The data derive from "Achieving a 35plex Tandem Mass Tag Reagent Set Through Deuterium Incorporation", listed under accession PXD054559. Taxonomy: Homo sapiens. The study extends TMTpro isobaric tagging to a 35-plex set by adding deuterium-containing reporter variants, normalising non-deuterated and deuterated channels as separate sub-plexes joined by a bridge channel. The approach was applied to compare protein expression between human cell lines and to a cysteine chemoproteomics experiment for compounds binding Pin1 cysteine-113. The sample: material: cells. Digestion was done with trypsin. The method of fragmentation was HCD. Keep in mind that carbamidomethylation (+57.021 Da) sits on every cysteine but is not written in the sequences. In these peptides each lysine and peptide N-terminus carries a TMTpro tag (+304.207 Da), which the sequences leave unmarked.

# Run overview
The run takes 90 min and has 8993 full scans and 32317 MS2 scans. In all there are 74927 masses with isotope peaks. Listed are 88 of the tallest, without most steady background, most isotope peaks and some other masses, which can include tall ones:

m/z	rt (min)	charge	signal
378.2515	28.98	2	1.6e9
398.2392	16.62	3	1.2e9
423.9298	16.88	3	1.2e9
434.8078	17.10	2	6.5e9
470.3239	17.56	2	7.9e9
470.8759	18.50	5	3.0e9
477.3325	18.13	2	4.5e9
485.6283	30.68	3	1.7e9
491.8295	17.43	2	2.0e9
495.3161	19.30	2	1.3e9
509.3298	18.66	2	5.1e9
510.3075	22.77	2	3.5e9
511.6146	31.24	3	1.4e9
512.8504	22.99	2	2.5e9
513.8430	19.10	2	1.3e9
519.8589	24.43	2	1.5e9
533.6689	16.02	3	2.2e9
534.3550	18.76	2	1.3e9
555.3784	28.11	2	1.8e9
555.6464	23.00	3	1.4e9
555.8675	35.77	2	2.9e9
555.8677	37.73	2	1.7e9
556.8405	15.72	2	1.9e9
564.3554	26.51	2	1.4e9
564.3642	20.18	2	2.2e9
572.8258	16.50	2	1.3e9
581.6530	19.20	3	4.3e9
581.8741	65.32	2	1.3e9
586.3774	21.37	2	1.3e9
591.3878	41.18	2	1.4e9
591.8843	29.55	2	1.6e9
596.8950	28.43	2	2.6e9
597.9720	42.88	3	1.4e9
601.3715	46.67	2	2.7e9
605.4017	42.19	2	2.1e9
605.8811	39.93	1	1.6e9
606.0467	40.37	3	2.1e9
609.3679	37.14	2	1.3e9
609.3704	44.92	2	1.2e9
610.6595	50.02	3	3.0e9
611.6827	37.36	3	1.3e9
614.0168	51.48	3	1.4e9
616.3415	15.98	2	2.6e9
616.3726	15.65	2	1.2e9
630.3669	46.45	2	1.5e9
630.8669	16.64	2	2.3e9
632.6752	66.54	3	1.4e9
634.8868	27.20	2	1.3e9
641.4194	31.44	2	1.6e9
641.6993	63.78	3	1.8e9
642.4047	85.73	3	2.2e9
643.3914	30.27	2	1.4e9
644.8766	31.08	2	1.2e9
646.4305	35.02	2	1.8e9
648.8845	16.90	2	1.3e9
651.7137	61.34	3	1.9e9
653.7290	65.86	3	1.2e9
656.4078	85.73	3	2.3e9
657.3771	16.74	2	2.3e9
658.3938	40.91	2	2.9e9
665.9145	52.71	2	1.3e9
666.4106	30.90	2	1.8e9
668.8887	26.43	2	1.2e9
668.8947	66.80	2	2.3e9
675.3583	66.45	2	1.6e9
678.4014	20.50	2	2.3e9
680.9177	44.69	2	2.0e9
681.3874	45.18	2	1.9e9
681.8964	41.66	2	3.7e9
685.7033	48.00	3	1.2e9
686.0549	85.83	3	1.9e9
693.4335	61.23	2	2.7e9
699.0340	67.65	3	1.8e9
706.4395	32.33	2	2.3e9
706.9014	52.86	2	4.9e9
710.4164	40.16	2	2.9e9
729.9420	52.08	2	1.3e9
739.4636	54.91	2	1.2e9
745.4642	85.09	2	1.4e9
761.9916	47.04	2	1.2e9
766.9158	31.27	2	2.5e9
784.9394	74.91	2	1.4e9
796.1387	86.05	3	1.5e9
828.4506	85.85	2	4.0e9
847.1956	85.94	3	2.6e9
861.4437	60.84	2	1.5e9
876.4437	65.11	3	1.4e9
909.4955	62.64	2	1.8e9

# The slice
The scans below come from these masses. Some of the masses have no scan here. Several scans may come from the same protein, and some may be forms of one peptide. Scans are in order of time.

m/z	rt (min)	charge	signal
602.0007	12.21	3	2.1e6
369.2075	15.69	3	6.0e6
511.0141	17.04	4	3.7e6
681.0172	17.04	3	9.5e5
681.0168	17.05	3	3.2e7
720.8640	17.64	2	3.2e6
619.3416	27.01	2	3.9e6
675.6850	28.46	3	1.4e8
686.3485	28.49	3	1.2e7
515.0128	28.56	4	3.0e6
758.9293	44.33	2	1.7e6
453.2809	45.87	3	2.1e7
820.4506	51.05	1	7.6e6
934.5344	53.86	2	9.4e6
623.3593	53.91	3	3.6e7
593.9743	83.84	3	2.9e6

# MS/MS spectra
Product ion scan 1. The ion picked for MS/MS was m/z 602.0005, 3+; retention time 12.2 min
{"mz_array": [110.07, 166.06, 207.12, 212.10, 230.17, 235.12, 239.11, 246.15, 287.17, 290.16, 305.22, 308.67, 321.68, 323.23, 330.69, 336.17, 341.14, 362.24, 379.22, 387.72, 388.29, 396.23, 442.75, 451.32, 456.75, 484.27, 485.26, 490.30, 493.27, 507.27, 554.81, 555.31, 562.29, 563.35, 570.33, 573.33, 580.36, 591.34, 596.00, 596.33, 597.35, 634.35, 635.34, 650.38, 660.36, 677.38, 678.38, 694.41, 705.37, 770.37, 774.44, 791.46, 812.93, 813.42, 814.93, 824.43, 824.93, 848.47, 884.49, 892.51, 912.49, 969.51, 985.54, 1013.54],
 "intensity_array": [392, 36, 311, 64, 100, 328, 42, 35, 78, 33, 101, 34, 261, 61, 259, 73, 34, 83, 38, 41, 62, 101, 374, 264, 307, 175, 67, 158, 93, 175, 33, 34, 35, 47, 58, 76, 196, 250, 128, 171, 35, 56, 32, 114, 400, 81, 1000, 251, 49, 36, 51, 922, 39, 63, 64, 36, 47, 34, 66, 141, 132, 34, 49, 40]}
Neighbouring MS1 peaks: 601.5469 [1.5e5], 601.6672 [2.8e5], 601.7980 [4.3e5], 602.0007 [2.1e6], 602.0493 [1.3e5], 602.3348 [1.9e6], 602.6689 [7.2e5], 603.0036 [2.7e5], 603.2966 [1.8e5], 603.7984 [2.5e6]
Explained peaks:
m/z 110.07: Imm-H
m/z 207.12: internal-PH-CO
m/z 212.10: internal-PN
m/z 235.12: internal-PH
m/z 239.11: internal-HT
m/z 305.22: intact tag
m/z 336.17: internal-PHT
m/z 341.14: internal-PNE
m/z 362.24: b1
m/z 387.72: y4-NH3^2
m/z 396.23: y4^2
m/z 451.32: y1
m/z 456.75: b6^2
m/z 490.30: b2
m/z 507.27: b7^2
m/z 554.81: y7-H2O^2
m/z 555.31: y7-H2O^2 iso1
m/z 563.35: a3
m/z 573.33: b3-H2O
m/z 580.36: y2
m/z 591.34: b3
m/z 596.00: prec-H2O^3
m/z 596.33: prec-H2O^3 iso1
m/z 650.38: a4
m/z 660.36: b4-H2O
m/z 677.38: y3-NH3
m/z 678.38: b4
m/z 694.41: y3
m/z 774.44: y4-NH3
m/z 791.46: y4
m/z 884.49: a6
m/z 892.51: y5
m/z 912.49: b6
m/z 985.54: a7
m/z 1013.54: b7
First choice: GQTSPHTPNEK
Match probability: 0.99

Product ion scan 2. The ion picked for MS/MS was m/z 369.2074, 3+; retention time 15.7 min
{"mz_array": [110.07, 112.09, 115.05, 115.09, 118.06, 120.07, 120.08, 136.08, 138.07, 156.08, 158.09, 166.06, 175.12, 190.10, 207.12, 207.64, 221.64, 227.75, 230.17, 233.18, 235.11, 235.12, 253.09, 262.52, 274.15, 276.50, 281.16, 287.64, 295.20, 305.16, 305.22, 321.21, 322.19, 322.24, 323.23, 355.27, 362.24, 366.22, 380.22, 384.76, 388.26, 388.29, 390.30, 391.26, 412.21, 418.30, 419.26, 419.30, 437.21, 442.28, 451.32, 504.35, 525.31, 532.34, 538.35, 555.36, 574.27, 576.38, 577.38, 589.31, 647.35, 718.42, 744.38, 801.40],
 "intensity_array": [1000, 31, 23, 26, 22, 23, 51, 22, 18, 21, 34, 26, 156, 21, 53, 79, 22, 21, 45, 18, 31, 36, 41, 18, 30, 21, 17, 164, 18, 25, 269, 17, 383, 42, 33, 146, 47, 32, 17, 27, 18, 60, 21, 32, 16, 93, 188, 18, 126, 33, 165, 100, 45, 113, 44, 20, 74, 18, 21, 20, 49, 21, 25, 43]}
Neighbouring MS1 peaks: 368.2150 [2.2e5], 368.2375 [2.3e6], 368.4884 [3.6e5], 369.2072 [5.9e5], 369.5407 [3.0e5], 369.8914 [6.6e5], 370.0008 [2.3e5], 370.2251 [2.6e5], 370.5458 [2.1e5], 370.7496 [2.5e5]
Explained peaks:
m/z 110.07: Imm-H
m/z 112.09: Imm-R-NH3
m/z 120.08: Imm-F
m/z 158.09: y1-NH3
m/z 175.12: y1
m/z 253.09: internal-HD
m/z 287.64: y4^2
m/z 305.16: y2-NH3
m/z 305.22: intact tag
m/z 322.19: y2
m/z 362.24: b1
m/z 391.26: a2
m/z 419.26: b2
m/z 437.21: y3
m/z 504.35: a3
m/z 532.34: b3
m/z 574.27: y4
m/z 744.38: y6
First choice: GGLHDFR
Match probability: 0.99

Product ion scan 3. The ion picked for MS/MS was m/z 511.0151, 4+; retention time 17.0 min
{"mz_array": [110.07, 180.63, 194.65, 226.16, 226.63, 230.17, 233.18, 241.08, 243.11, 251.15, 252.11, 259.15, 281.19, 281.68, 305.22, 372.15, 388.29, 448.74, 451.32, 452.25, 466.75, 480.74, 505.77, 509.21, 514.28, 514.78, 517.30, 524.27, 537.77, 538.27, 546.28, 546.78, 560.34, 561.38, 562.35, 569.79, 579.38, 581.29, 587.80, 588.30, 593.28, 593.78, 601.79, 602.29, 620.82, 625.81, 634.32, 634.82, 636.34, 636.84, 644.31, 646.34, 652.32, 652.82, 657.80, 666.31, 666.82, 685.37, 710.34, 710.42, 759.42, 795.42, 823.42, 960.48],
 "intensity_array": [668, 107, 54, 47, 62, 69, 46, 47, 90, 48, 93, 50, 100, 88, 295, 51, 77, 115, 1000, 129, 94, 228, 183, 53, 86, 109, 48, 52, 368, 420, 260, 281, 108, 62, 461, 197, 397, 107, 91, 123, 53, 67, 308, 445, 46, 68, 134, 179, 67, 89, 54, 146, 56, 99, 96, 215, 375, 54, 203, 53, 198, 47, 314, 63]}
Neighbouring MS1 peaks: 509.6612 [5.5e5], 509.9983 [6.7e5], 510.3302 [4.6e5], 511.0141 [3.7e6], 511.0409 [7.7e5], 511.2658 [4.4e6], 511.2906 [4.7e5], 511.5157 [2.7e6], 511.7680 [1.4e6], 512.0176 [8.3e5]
Explained peaks:
m/z 110.07: Imm-H
m/z 226.16: y1^2
m/z 243.11: internal-NQ
m/z 251.15: internal-LH
m/z 252.11: internal-HN
m/z 281.68: y2-NH3^2
m/z 305.22: intact tag
m/z 372.15: internal-NQE
m/z 451.32: y1
m/z 452.25: b1
m/z 480.74: b5^2
m/z 517.30: b2-CH4SO
m/z 537.77: b6^2
m/z 538.27: b6^2 iso1
m/z 562.35: y2-NH3
m/z 579.38: y2
m/z 581.29: b2
m/z 593.28: b7-NH3^2
m/z 593.78: b7-NH3^2 iso1
m/z 601.79: b7^2
m/z 602.29: b7^2 iso1
m/z 646.34: b3-CH4SO
m/z 657.80: b8-NH3^2
m/z 666.31: b8^2
m/z 710.34: b3
m/z 710.42: y3
m/z 759.42: b4-CH4SO
m/z 795.42: a4
m/z 823.42: b4
m/z 960.48: b5
First choice: M(ox)EELHNQEMQK
Match probability: 0.99

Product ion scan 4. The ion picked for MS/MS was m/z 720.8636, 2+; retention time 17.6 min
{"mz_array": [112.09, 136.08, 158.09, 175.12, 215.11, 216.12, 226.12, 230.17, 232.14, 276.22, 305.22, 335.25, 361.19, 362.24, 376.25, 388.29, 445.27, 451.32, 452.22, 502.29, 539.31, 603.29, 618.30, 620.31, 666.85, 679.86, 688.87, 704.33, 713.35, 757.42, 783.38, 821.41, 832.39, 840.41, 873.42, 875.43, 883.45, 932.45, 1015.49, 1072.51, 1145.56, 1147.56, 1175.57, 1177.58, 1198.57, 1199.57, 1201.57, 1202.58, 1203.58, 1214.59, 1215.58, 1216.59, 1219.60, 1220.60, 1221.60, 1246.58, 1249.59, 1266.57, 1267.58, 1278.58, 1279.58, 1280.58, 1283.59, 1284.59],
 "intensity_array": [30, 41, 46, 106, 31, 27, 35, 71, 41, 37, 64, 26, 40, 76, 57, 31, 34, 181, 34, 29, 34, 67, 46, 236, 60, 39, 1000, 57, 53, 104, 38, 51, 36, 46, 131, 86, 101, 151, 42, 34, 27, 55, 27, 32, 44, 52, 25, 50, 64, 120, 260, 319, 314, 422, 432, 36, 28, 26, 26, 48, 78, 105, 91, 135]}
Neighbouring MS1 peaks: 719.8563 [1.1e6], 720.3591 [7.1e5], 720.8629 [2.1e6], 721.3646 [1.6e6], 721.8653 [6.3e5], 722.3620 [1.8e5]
Explained peaks:
m/z 112.09: Imm-R-NH3
m/z 136.08: Imm-Y
m/z 158.09: y1-NH3
m/z 175.12: y1
m/z 215.11: y2-NH3
m/z 232.14: y2
m/z 305.22: intact tag
m/z 361.19: y7^2
m/z 362.24: b1
m/z 445.27: b2-CH4SO
m/z 452.22: y4
m/z 502.29: b3-CH4SO
m/z 603.29: y6-NH3
m/z 620.31: y6
m/z 688.87: prec-CH4SO^2
m/z 704.33: y7-NH3
m/z 757.42: b6-CH4SO
m/z 821.41: b6
m/z 875.43: y9
m/z 932.45: y10
m/z 1015.49: y11-CH4SO
First choice: GM(ox)GPGTPAGYGR
Match probability: 0.99

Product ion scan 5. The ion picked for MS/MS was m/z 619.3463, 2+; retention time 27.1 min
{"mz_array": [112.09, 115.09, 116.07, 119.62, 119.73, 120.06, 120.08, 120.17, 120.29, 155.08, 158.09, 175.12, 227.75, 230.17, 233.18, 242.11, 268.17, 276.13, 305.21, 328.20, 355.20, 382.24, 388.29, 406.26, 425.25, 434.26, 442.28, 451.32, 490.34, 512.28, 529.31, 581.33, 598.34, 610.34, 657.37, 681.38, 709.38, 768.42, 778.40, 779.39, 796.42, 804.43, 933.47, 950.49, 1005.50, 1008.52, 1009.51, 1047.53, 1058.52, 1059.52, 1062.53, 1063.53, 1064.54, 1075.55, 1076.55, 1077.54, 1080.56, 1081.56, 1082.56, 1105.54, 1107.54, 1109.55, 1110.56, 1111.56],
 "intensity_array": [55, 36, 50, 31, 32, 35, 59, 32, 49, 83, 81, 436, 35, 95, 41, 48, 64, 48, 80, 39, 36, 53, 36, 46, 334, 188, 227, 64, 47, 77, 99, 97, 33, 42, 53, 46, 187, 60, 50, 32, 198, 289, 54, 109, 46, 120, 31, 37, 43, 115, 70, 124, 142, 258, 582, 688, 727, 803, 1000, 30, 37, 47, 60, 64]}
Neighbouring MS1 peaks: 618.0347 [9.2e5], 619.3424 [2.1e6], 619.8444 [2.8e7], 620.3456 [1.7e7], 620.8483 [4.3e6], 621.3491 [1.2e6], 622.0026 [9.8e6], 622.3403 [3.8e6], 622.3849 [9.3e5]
Explained peaks:
m/z 112.09: Imm-R-NH3
m/z 120.08: Imm-F
m/z 158.09: y1-NH3
m/z 175.12: y1
m/z 242.11: internal-SPG
m/z 268.17: internal-PGL
m/z 305.21: intact tag
m/z 328.20: y3-NH3
m/z 355.20: internal-SPGL
m/z 406.26: a1
m/z 425.25: y4-NH3
m/z 434.26: b1
m/z 442.28: y4
m/z 512.28: y5-NH3
m/z 529.31: y5
m/z 581.33: b2
m/z 610.34: prec-H2O^2
m/z 657.37: y6
m/z 681.38: a3
m/z 709.38: b3
m/z 768.42: a4
m/z 778.40: b4-H2O
m/z 779.39: b4-NH3
m/z 796.42: b4
m/z 804.43: y7
m/z 950.49: b6
First choice: EFQSPGLR
Match probability: 0.99

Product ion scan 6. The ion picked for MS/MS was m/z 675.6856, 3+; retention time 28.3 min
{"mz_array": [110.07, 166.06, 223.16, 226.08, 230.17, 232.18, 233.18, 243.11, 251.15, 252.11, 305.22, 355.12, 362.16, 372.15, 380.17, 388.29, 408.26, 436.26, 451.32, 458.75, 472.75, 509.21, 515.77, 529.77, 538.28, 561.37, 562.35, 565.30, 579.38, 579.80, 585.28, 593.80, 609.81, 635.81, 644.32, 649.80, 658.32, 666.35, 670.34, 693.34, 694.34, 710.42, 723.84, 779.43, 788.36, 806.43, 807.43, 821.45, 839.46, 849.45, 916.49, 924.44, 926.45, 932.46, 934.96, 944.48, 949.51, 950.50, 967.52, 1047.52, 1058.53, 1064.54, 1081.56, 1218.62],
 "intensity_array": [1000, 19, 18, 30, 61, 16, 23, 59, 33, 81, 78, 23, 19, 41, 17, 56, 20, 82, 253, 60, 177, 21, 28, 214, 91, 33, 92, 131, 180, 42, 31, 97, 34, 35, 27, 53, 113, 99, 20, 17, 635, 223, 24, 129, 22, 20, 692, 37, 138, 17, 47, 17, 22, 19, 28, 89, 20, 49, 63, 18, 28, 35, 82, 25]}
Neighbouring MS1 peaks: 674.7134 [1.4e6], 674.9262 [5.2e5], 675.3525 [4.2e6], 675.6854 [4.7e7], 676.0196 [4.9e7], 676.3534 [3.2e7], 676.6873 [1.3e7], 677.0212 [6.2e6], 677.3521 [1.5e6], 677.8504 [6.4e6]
Relative to scan 3, this peptide measures about 16.00 Da lighter. Shared peaks include that scan's y1, y2 and y3. Moved by the same mass: that scan's b1 to 436.26, b2 to 565.30, b3 to 694.34, b4 to 807.43, b5 to 944.48.
Explained peaks:
m/z 110.07: Imm-H
m/z 223.16: internal-LH-CO
m/z 243.11: internal-NQ
m/z 251.15: internal-LH
m/z 252.11: internal-HN
m/z 305.22: intact tag
m/z 372.15: internal-NQE
m/z 380.17: internal-HNQ
m/z 408.26: a1
m/z 436.26: b1
m/z 451.32: y1
m/z 472.75: b5^2
m/z 529.77: b6^2
m/z 561.37: y2-H2O
m/z 562.35: y2-NH3
m/z 565.30: b2
m/z 579.38: y2
m/z 585.28: b7-NH3^2
m/z 593.80: b7^2
m/z 609.81: y7^2
m/z 649.80: b8-NH3^2
m/z 658.32: b8^2
m/z 694.34: b3
m/z 710.42: y3
m/z 723.84: b9^2
m/z 779.43: a4
m/z 807.43: b4
m/z 821.45: y4-H2O
m/z 839.46: y4
m/z 916.49: a5
m/z 944.48: b5
m/z 949.51: y5-H2O
m/z 950.50: y5-NH3
m/z 967.52: y5
m/z 1058.53: b6
m/z 1064.54: y6-NH3
m/z 1081.56: y6
m/z 1218.62: y7
First choice: MEELHNQEMQK
Match probability: 0.99

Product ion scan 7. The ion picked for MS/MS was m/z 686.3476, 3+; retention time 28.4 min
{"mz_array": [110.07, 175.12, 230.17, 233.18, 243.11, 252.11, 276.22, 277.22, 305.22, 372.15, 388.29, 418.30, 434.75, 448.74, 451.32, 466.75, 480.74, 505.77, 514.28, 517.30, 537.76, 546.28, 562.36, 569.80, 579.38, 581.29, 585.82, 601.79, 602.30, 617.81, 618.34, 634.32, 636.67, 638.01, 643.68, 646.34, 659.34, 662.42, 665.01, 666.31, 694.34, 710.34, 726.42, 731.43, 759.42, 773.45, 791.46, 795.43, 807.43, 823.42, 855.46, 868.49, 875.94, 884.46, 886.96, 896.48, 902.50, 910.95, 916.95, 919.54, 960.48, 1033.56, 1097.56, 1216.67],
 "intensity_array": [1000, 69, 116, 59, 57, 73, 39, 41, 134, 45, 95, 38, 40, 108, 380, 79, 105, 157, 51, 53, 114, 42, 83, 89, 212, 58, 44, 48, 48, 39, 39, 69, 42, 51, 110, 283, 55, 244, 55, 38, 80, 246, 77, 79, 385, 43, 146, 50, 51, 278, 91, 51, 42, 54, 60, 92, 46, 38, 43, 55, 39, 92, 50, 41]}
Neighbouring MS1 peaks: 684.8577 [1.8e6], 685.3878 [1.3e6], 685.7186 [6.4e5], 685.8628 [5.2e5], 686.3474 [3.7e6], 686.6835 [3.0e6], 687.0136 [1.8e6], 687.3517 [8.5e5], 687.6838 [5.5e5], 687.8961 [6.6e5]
Compared with scan 3, the neutral mass is about 15.99 Da heavier. Shared peaks include scan 3's b4, b5, b5^2, b6^2, b7^2, b8^2, y1 and y2. Shifted by that mass: that scan's y3 to 726.42.
Explained peaks:
m/z 110.07: Imm-H
m/z 243.11: internal-NQ
m/z 252.11: internal-HN
m/z 305.22: intact tag
m/z 372.15: internal-NQE
m/z 451.32: y1
m/z 480.74: b5^2
m/z 517.30: b2-CH4SO
m/z 537.76: b6^2
m/z 562.36: y2-NH3
m/z 579.38: y2
m/z 581.29: b2
m/z 585.82: y7-CH4SO^2
m/z 601.79: b7^2
m/z 602.30: b7^2 iso1
m/z 617.81: y7^2
m/z 646.34: b3-CH4SO
m/z 662.42: y3-CH4SO
m/z 665.01: prec-CH4SO^3
m/z 666.31: b8^2
m/z 710.34: b3
m/z 726.42: y3
m/z 759.42: b4-CH4SO
m/z 791.46: y4-CH4SO
m/z 795.43: a4
m/z 823.42: b4
m/z 855.46: y4
m/z 896.48: b5-CH4SO
m/z 960.48: b5
m/z 1033.56: y6-CH4SO
m/z 1097.56: y6
First choice: M(ox)EELHNQEM(ox)QK
Match probability: 0.99

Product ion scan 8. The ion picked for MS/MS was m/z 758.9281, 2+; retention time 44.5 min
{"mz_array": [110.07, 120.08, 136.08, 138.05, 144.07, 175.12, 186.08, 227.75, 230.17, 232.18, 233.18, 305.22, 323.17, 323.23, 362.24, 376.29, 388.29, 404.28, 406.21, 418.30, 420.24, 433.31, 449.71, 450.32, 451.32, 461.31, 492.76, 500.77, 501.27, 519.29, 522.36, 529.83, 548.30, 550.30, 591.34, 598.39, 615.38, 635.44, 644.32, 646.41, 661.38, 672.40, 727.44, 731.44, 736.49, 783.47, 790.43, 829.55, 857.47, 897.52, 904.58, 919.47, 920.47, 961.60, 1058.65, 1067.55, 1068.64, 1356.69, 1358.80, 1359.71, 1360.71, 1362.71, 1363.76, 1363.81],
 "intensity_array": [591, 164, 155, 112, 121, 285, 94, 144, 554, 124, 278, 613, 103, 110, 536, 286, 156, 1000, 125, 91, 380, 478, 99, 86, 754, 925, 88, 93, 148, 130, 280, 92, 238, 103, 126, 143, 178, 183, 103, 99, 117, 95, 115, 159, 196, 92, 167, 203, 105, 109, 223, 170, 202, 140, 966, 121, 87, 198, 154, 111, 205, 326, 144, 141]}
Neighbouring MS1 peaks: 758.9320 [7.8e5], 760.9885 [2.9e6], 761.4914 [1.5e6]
Explained peaks:
m/z 120.08: Imm-F
m/z 305.22: intact tag
m/z 420.24: b1
m/z 433.31: y1-H2O
m/z 451.32: y1
m/z 548.30: b2
m/z 598.39: y2
m/z 661.38: b3
m/z 727.44: y3
m/z 790.43: b4
m/z 919.47: b5
First choice: DQLEEFK
Match probability: 0.80
Close rivals: DQIEEFK - 0.20

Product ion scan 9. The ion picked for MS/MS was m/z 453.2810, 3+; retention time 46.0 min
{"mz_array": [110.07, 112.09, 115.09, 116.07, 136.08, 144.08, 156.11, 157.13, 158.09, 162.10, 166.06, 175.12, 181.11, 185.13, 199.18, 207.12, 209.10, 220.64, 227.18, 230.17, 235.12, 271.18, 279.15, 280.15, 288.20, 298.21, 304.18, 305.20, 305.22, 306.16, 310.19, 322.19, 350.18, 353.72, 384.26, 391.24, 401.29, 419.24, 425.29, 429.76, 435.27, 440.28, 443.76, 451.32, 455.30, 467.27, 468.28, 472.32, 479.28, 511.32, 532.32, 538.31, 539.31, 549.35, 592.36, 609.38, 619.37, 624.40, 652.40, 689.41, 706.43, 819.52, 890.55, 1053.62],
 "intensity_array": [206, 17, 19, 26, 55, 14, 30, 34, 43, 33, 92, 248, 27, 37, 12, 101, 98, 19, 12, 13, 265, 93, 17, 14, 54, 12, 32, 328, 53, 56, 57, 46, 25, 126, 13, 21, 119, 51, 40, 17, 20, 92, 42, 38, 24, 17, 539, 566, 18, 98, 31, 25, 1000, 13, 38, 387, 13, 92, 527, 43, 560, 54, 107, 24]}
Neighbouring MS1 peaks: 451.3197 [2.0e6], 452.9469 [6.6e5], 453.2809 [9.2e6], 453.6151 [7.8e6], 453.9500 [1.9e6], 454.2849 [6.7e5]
Explained peaks:
m/z 110.07: Imm-H
m/z 112.09: Imm-R-NH3
m/z 136.08: Imm-Y
m/z 157.13: internal-AL-CO
m/z 158.09: y1-NH3
m/z 175.12: y1
m/z 181.11: internal-HA-CO
m/z 185.13: internal-AL
m/z 199.18: internal-IL-CO
m/z 207.12: internal-PH-CO
m/z 209.10: internal-HA
m/z 227.18: internal-IL
m/z 235.12: internal-PH
m/z 271.18: y2-NH3
m/z 288.20: y2
m/z 298.21: internal-AIL
m/z 305.20: y5^2
m/z 305.22: intact tag
m/z 306.16: internal-PHA
m/z 322.19: internal-HAI
m/z 353.72: y6^2
m/z 384.26: y3-NH3
m/z 401.29: y3
m/z 419.24: internal-ALPH
m/z 435.27: internal-HAIL
m/z 440.28: a1
m/z 443.76: b5^2
m/z 455.30: y4-NH3
m/z 468.28: b1
m/z 472.32: y4
m/z 479.28: b6^2
m/z 511.32: a2
m/z 532.32: internal-PHAIL
m/z 539.31: b2
m/z 592.36: b8^2
m/z 609.38: y5
m/z 624.40: a3
m/z 652.40: b3
m/z 689.41: y6-NH3
m/z 706.43: y6
m/z 819.52: y7
m/z 890.55: y8
First choice: YALPHAILR
Match probability: 0.99

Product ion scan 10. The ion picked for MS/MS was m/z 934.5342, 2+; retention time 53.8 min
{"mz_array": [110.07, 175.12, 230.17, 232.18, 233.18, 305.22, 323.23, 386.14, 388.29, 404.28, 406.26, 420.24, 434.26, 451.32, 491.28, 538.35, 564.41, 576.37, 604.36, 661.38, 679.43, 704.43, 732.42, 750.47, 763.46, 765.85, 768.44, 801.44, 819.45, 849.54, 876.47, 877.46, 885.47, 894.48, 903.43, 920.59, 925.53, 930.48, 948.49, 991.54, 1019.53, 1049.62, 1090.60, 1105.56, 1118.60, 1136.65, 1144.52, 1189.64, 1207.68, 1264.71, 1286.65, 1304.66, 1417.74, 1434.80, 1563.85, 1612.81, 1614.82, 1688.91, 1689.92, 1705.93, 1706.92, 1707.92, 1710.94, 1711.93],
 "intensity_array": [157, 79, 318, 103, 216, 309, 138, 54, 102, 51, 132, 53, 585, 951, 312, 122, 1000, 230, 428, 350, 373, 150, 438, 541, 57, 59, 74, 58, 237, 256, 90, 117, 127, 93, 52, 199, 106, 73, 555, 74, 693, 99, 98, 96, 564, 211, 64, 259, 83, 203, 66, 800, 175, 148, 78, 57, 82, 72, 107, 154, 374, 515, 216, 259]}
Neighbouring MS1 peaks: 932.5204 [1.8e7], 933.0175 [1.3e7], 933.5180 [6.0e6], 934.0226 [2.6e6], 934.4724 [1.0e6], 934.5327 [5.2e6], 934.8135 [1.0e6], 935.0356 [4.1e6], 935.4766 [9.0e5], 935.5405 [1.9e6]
Explained peaks:
m/z 305.22: intact tag
m/z 406.26: a1
m/z 434.26: b1
m/z 451.32: y1
m/z 491.28: b2
m/z 564.41: y2
m/z 576.37: a3
m/z 604.36: b3
m/z 661.38: b4
m/z 679.43: y3
m/z 704.43: a5
m/z 732.42: b5
m/z 750.47: y4
m/z 801.44: b6-H2O
m/z 819.45: b6
m/z 849.54: y5
m/z 925.53: prec-H2O^2
m/z 930.48: b7-H2O
m/z 948.49: b7
m/z 991.54: a8
m/z 1019.53: b8
m/z 1049.62: y7
m/z 1090.60: a9
m/z 1118.60: b9
m/z 1136.65: y8
m/z 1189.64: b10
m/z 1207.68: y9
m/z 1264.71: y10
m/z 1286.65: b11-H2O
m/z 1304.66: b11
m/z 1417.74: b12
m/z 1434.80: y12
First choice: EGLGASEAVADIK
Match probability: 0.99

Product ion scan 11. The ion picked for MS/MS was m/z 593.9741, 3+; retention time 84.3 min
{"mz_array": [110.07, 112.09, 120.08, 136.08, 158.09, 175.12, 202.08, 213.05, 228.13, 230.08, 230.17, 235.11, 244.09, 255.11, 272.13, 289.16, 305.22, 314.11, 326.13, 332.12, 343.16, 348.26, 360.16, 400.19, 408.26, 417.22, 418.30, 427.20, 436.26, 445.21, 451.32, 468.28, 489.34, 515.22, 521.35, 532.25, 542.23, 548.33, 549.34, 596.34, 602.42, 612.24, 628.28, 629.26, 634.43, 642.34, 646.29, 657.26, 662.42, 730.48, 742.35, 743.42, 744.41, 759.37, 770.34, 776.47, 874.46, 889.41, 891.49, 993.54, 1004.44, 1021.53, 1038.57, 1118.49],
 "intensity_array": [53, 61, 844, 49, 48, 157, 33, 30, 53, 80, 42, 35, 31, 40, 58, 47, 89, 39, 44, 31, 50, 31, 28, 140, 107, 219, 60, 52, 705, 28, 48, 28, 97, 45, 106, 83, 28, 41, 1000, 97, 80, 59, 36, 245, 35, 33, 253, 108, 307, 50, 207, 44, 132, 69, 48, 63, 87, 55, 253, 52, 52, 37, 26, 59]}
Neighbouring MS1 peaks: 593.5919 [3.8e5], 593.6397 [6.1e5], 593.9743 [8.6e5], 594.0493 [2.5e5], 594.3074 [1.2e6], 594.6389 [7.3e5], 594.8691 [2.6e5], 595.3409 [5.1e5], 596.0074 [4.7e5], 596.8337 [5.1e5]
Explained peaks:
m/z 112.09: Imm-R-NH3
m/z 120.08: Imm-F
m/z 158.09: y1-NH3
m/z 175.12: y1
m/z 202.08: internal-ND-CO
m/z 213.05: internal-N(-nh3)D
m/z 228.13: internal-LN
m/z 230.08: internal-ND
m/z 244.09: internal-DQ
m/z 272.13: y2-NH3
m/z 289.16: y2
m/z 305.22: intact tag
m/z 326.13: internal-LN(-nh3)D
m/z 343.16: internal-LND
m/z 400.19: y3-NH3
m/z 408.26: a1
m/z 417.22: y3
m/z 436.26: b1
m/z 445.21: y7^2
m/z 515.22: y4-NH3
m/z 521.35: a2
m/z 532.25: y4
m/z 549.34: b2
m/z 612.24: y5-NH3
m/z 629.26: y5
m/z 634.43: a3
m/z 662.42: b3
m/z 742.35: y6
m/z 776.47: b4
m/z 874.46: b5-NH3
m/z 889.41: y7
m/z 891.49: b5
m/z 1004.44: y8
m/z 1021.53: b6-NH3
m/z 1038.57: b6
m/z 1118.49: y9
First choice: MLLNDFLN(-nh3)DQNR
Match probability: 0.55

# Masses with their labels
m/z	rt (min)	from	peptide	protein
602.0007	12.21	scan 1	GQTSPHTPNEK	P3H1
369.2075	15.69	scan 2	GGLHDFR	SFPQ
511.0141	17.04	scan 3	M(ox)EELHNQEMQK	SFPQ
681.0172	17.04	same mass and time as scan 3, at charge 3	M(ox)EELHNQEMQK	SFPQ
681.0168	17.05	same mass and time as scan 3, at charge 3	M(ox)EELHNQEMQK	SFPQ
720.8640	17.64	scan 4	GM(ox)GPGTPAGYGR	SFPQ
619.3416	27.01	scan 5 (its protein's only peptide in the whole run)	EFQSPGLR	SMIM8 (rests on one peptide)
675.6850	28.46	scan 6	MEELHNQEMQK	SFPQ
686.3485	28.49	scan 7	M(ox)EELHNQEM(ox)QK	SFPQ
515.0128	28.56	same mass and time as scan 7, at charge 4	M(ox)EELHNQEM(ox)QK	SFPQ
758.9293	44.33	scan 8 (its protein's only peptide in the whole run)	DQLEEFK (I or L uncertain)	MYL6B (or a close relative) (rests on one peptide)
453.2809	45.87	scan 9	YALPHAILR	ACTG1 (or a close relative)
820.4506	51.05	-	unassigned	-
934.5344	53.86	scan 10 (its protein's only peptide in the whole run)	EGLGASEAVADIK	NOA1 (rests on one peptide)
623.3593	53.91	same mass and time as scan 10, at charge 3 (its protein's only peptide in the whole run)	EGLGASEAVADIK	NOA1 (rests on one peptide)
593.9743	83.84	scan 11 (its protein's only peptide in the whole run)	MLLNDFLN(-nh3)DQNR (uncertain)	HMGCS1, if the peptide is right (rests on one peptide)

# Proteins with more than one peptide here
- Scans 2, 3, 4, 6 and 7: 3 peptides of Splicing factor, proline- and glutamine-rich (SFPQ, P23246). These scans cover residues 26-32, 549-559 and 682-693 of its 707 residues.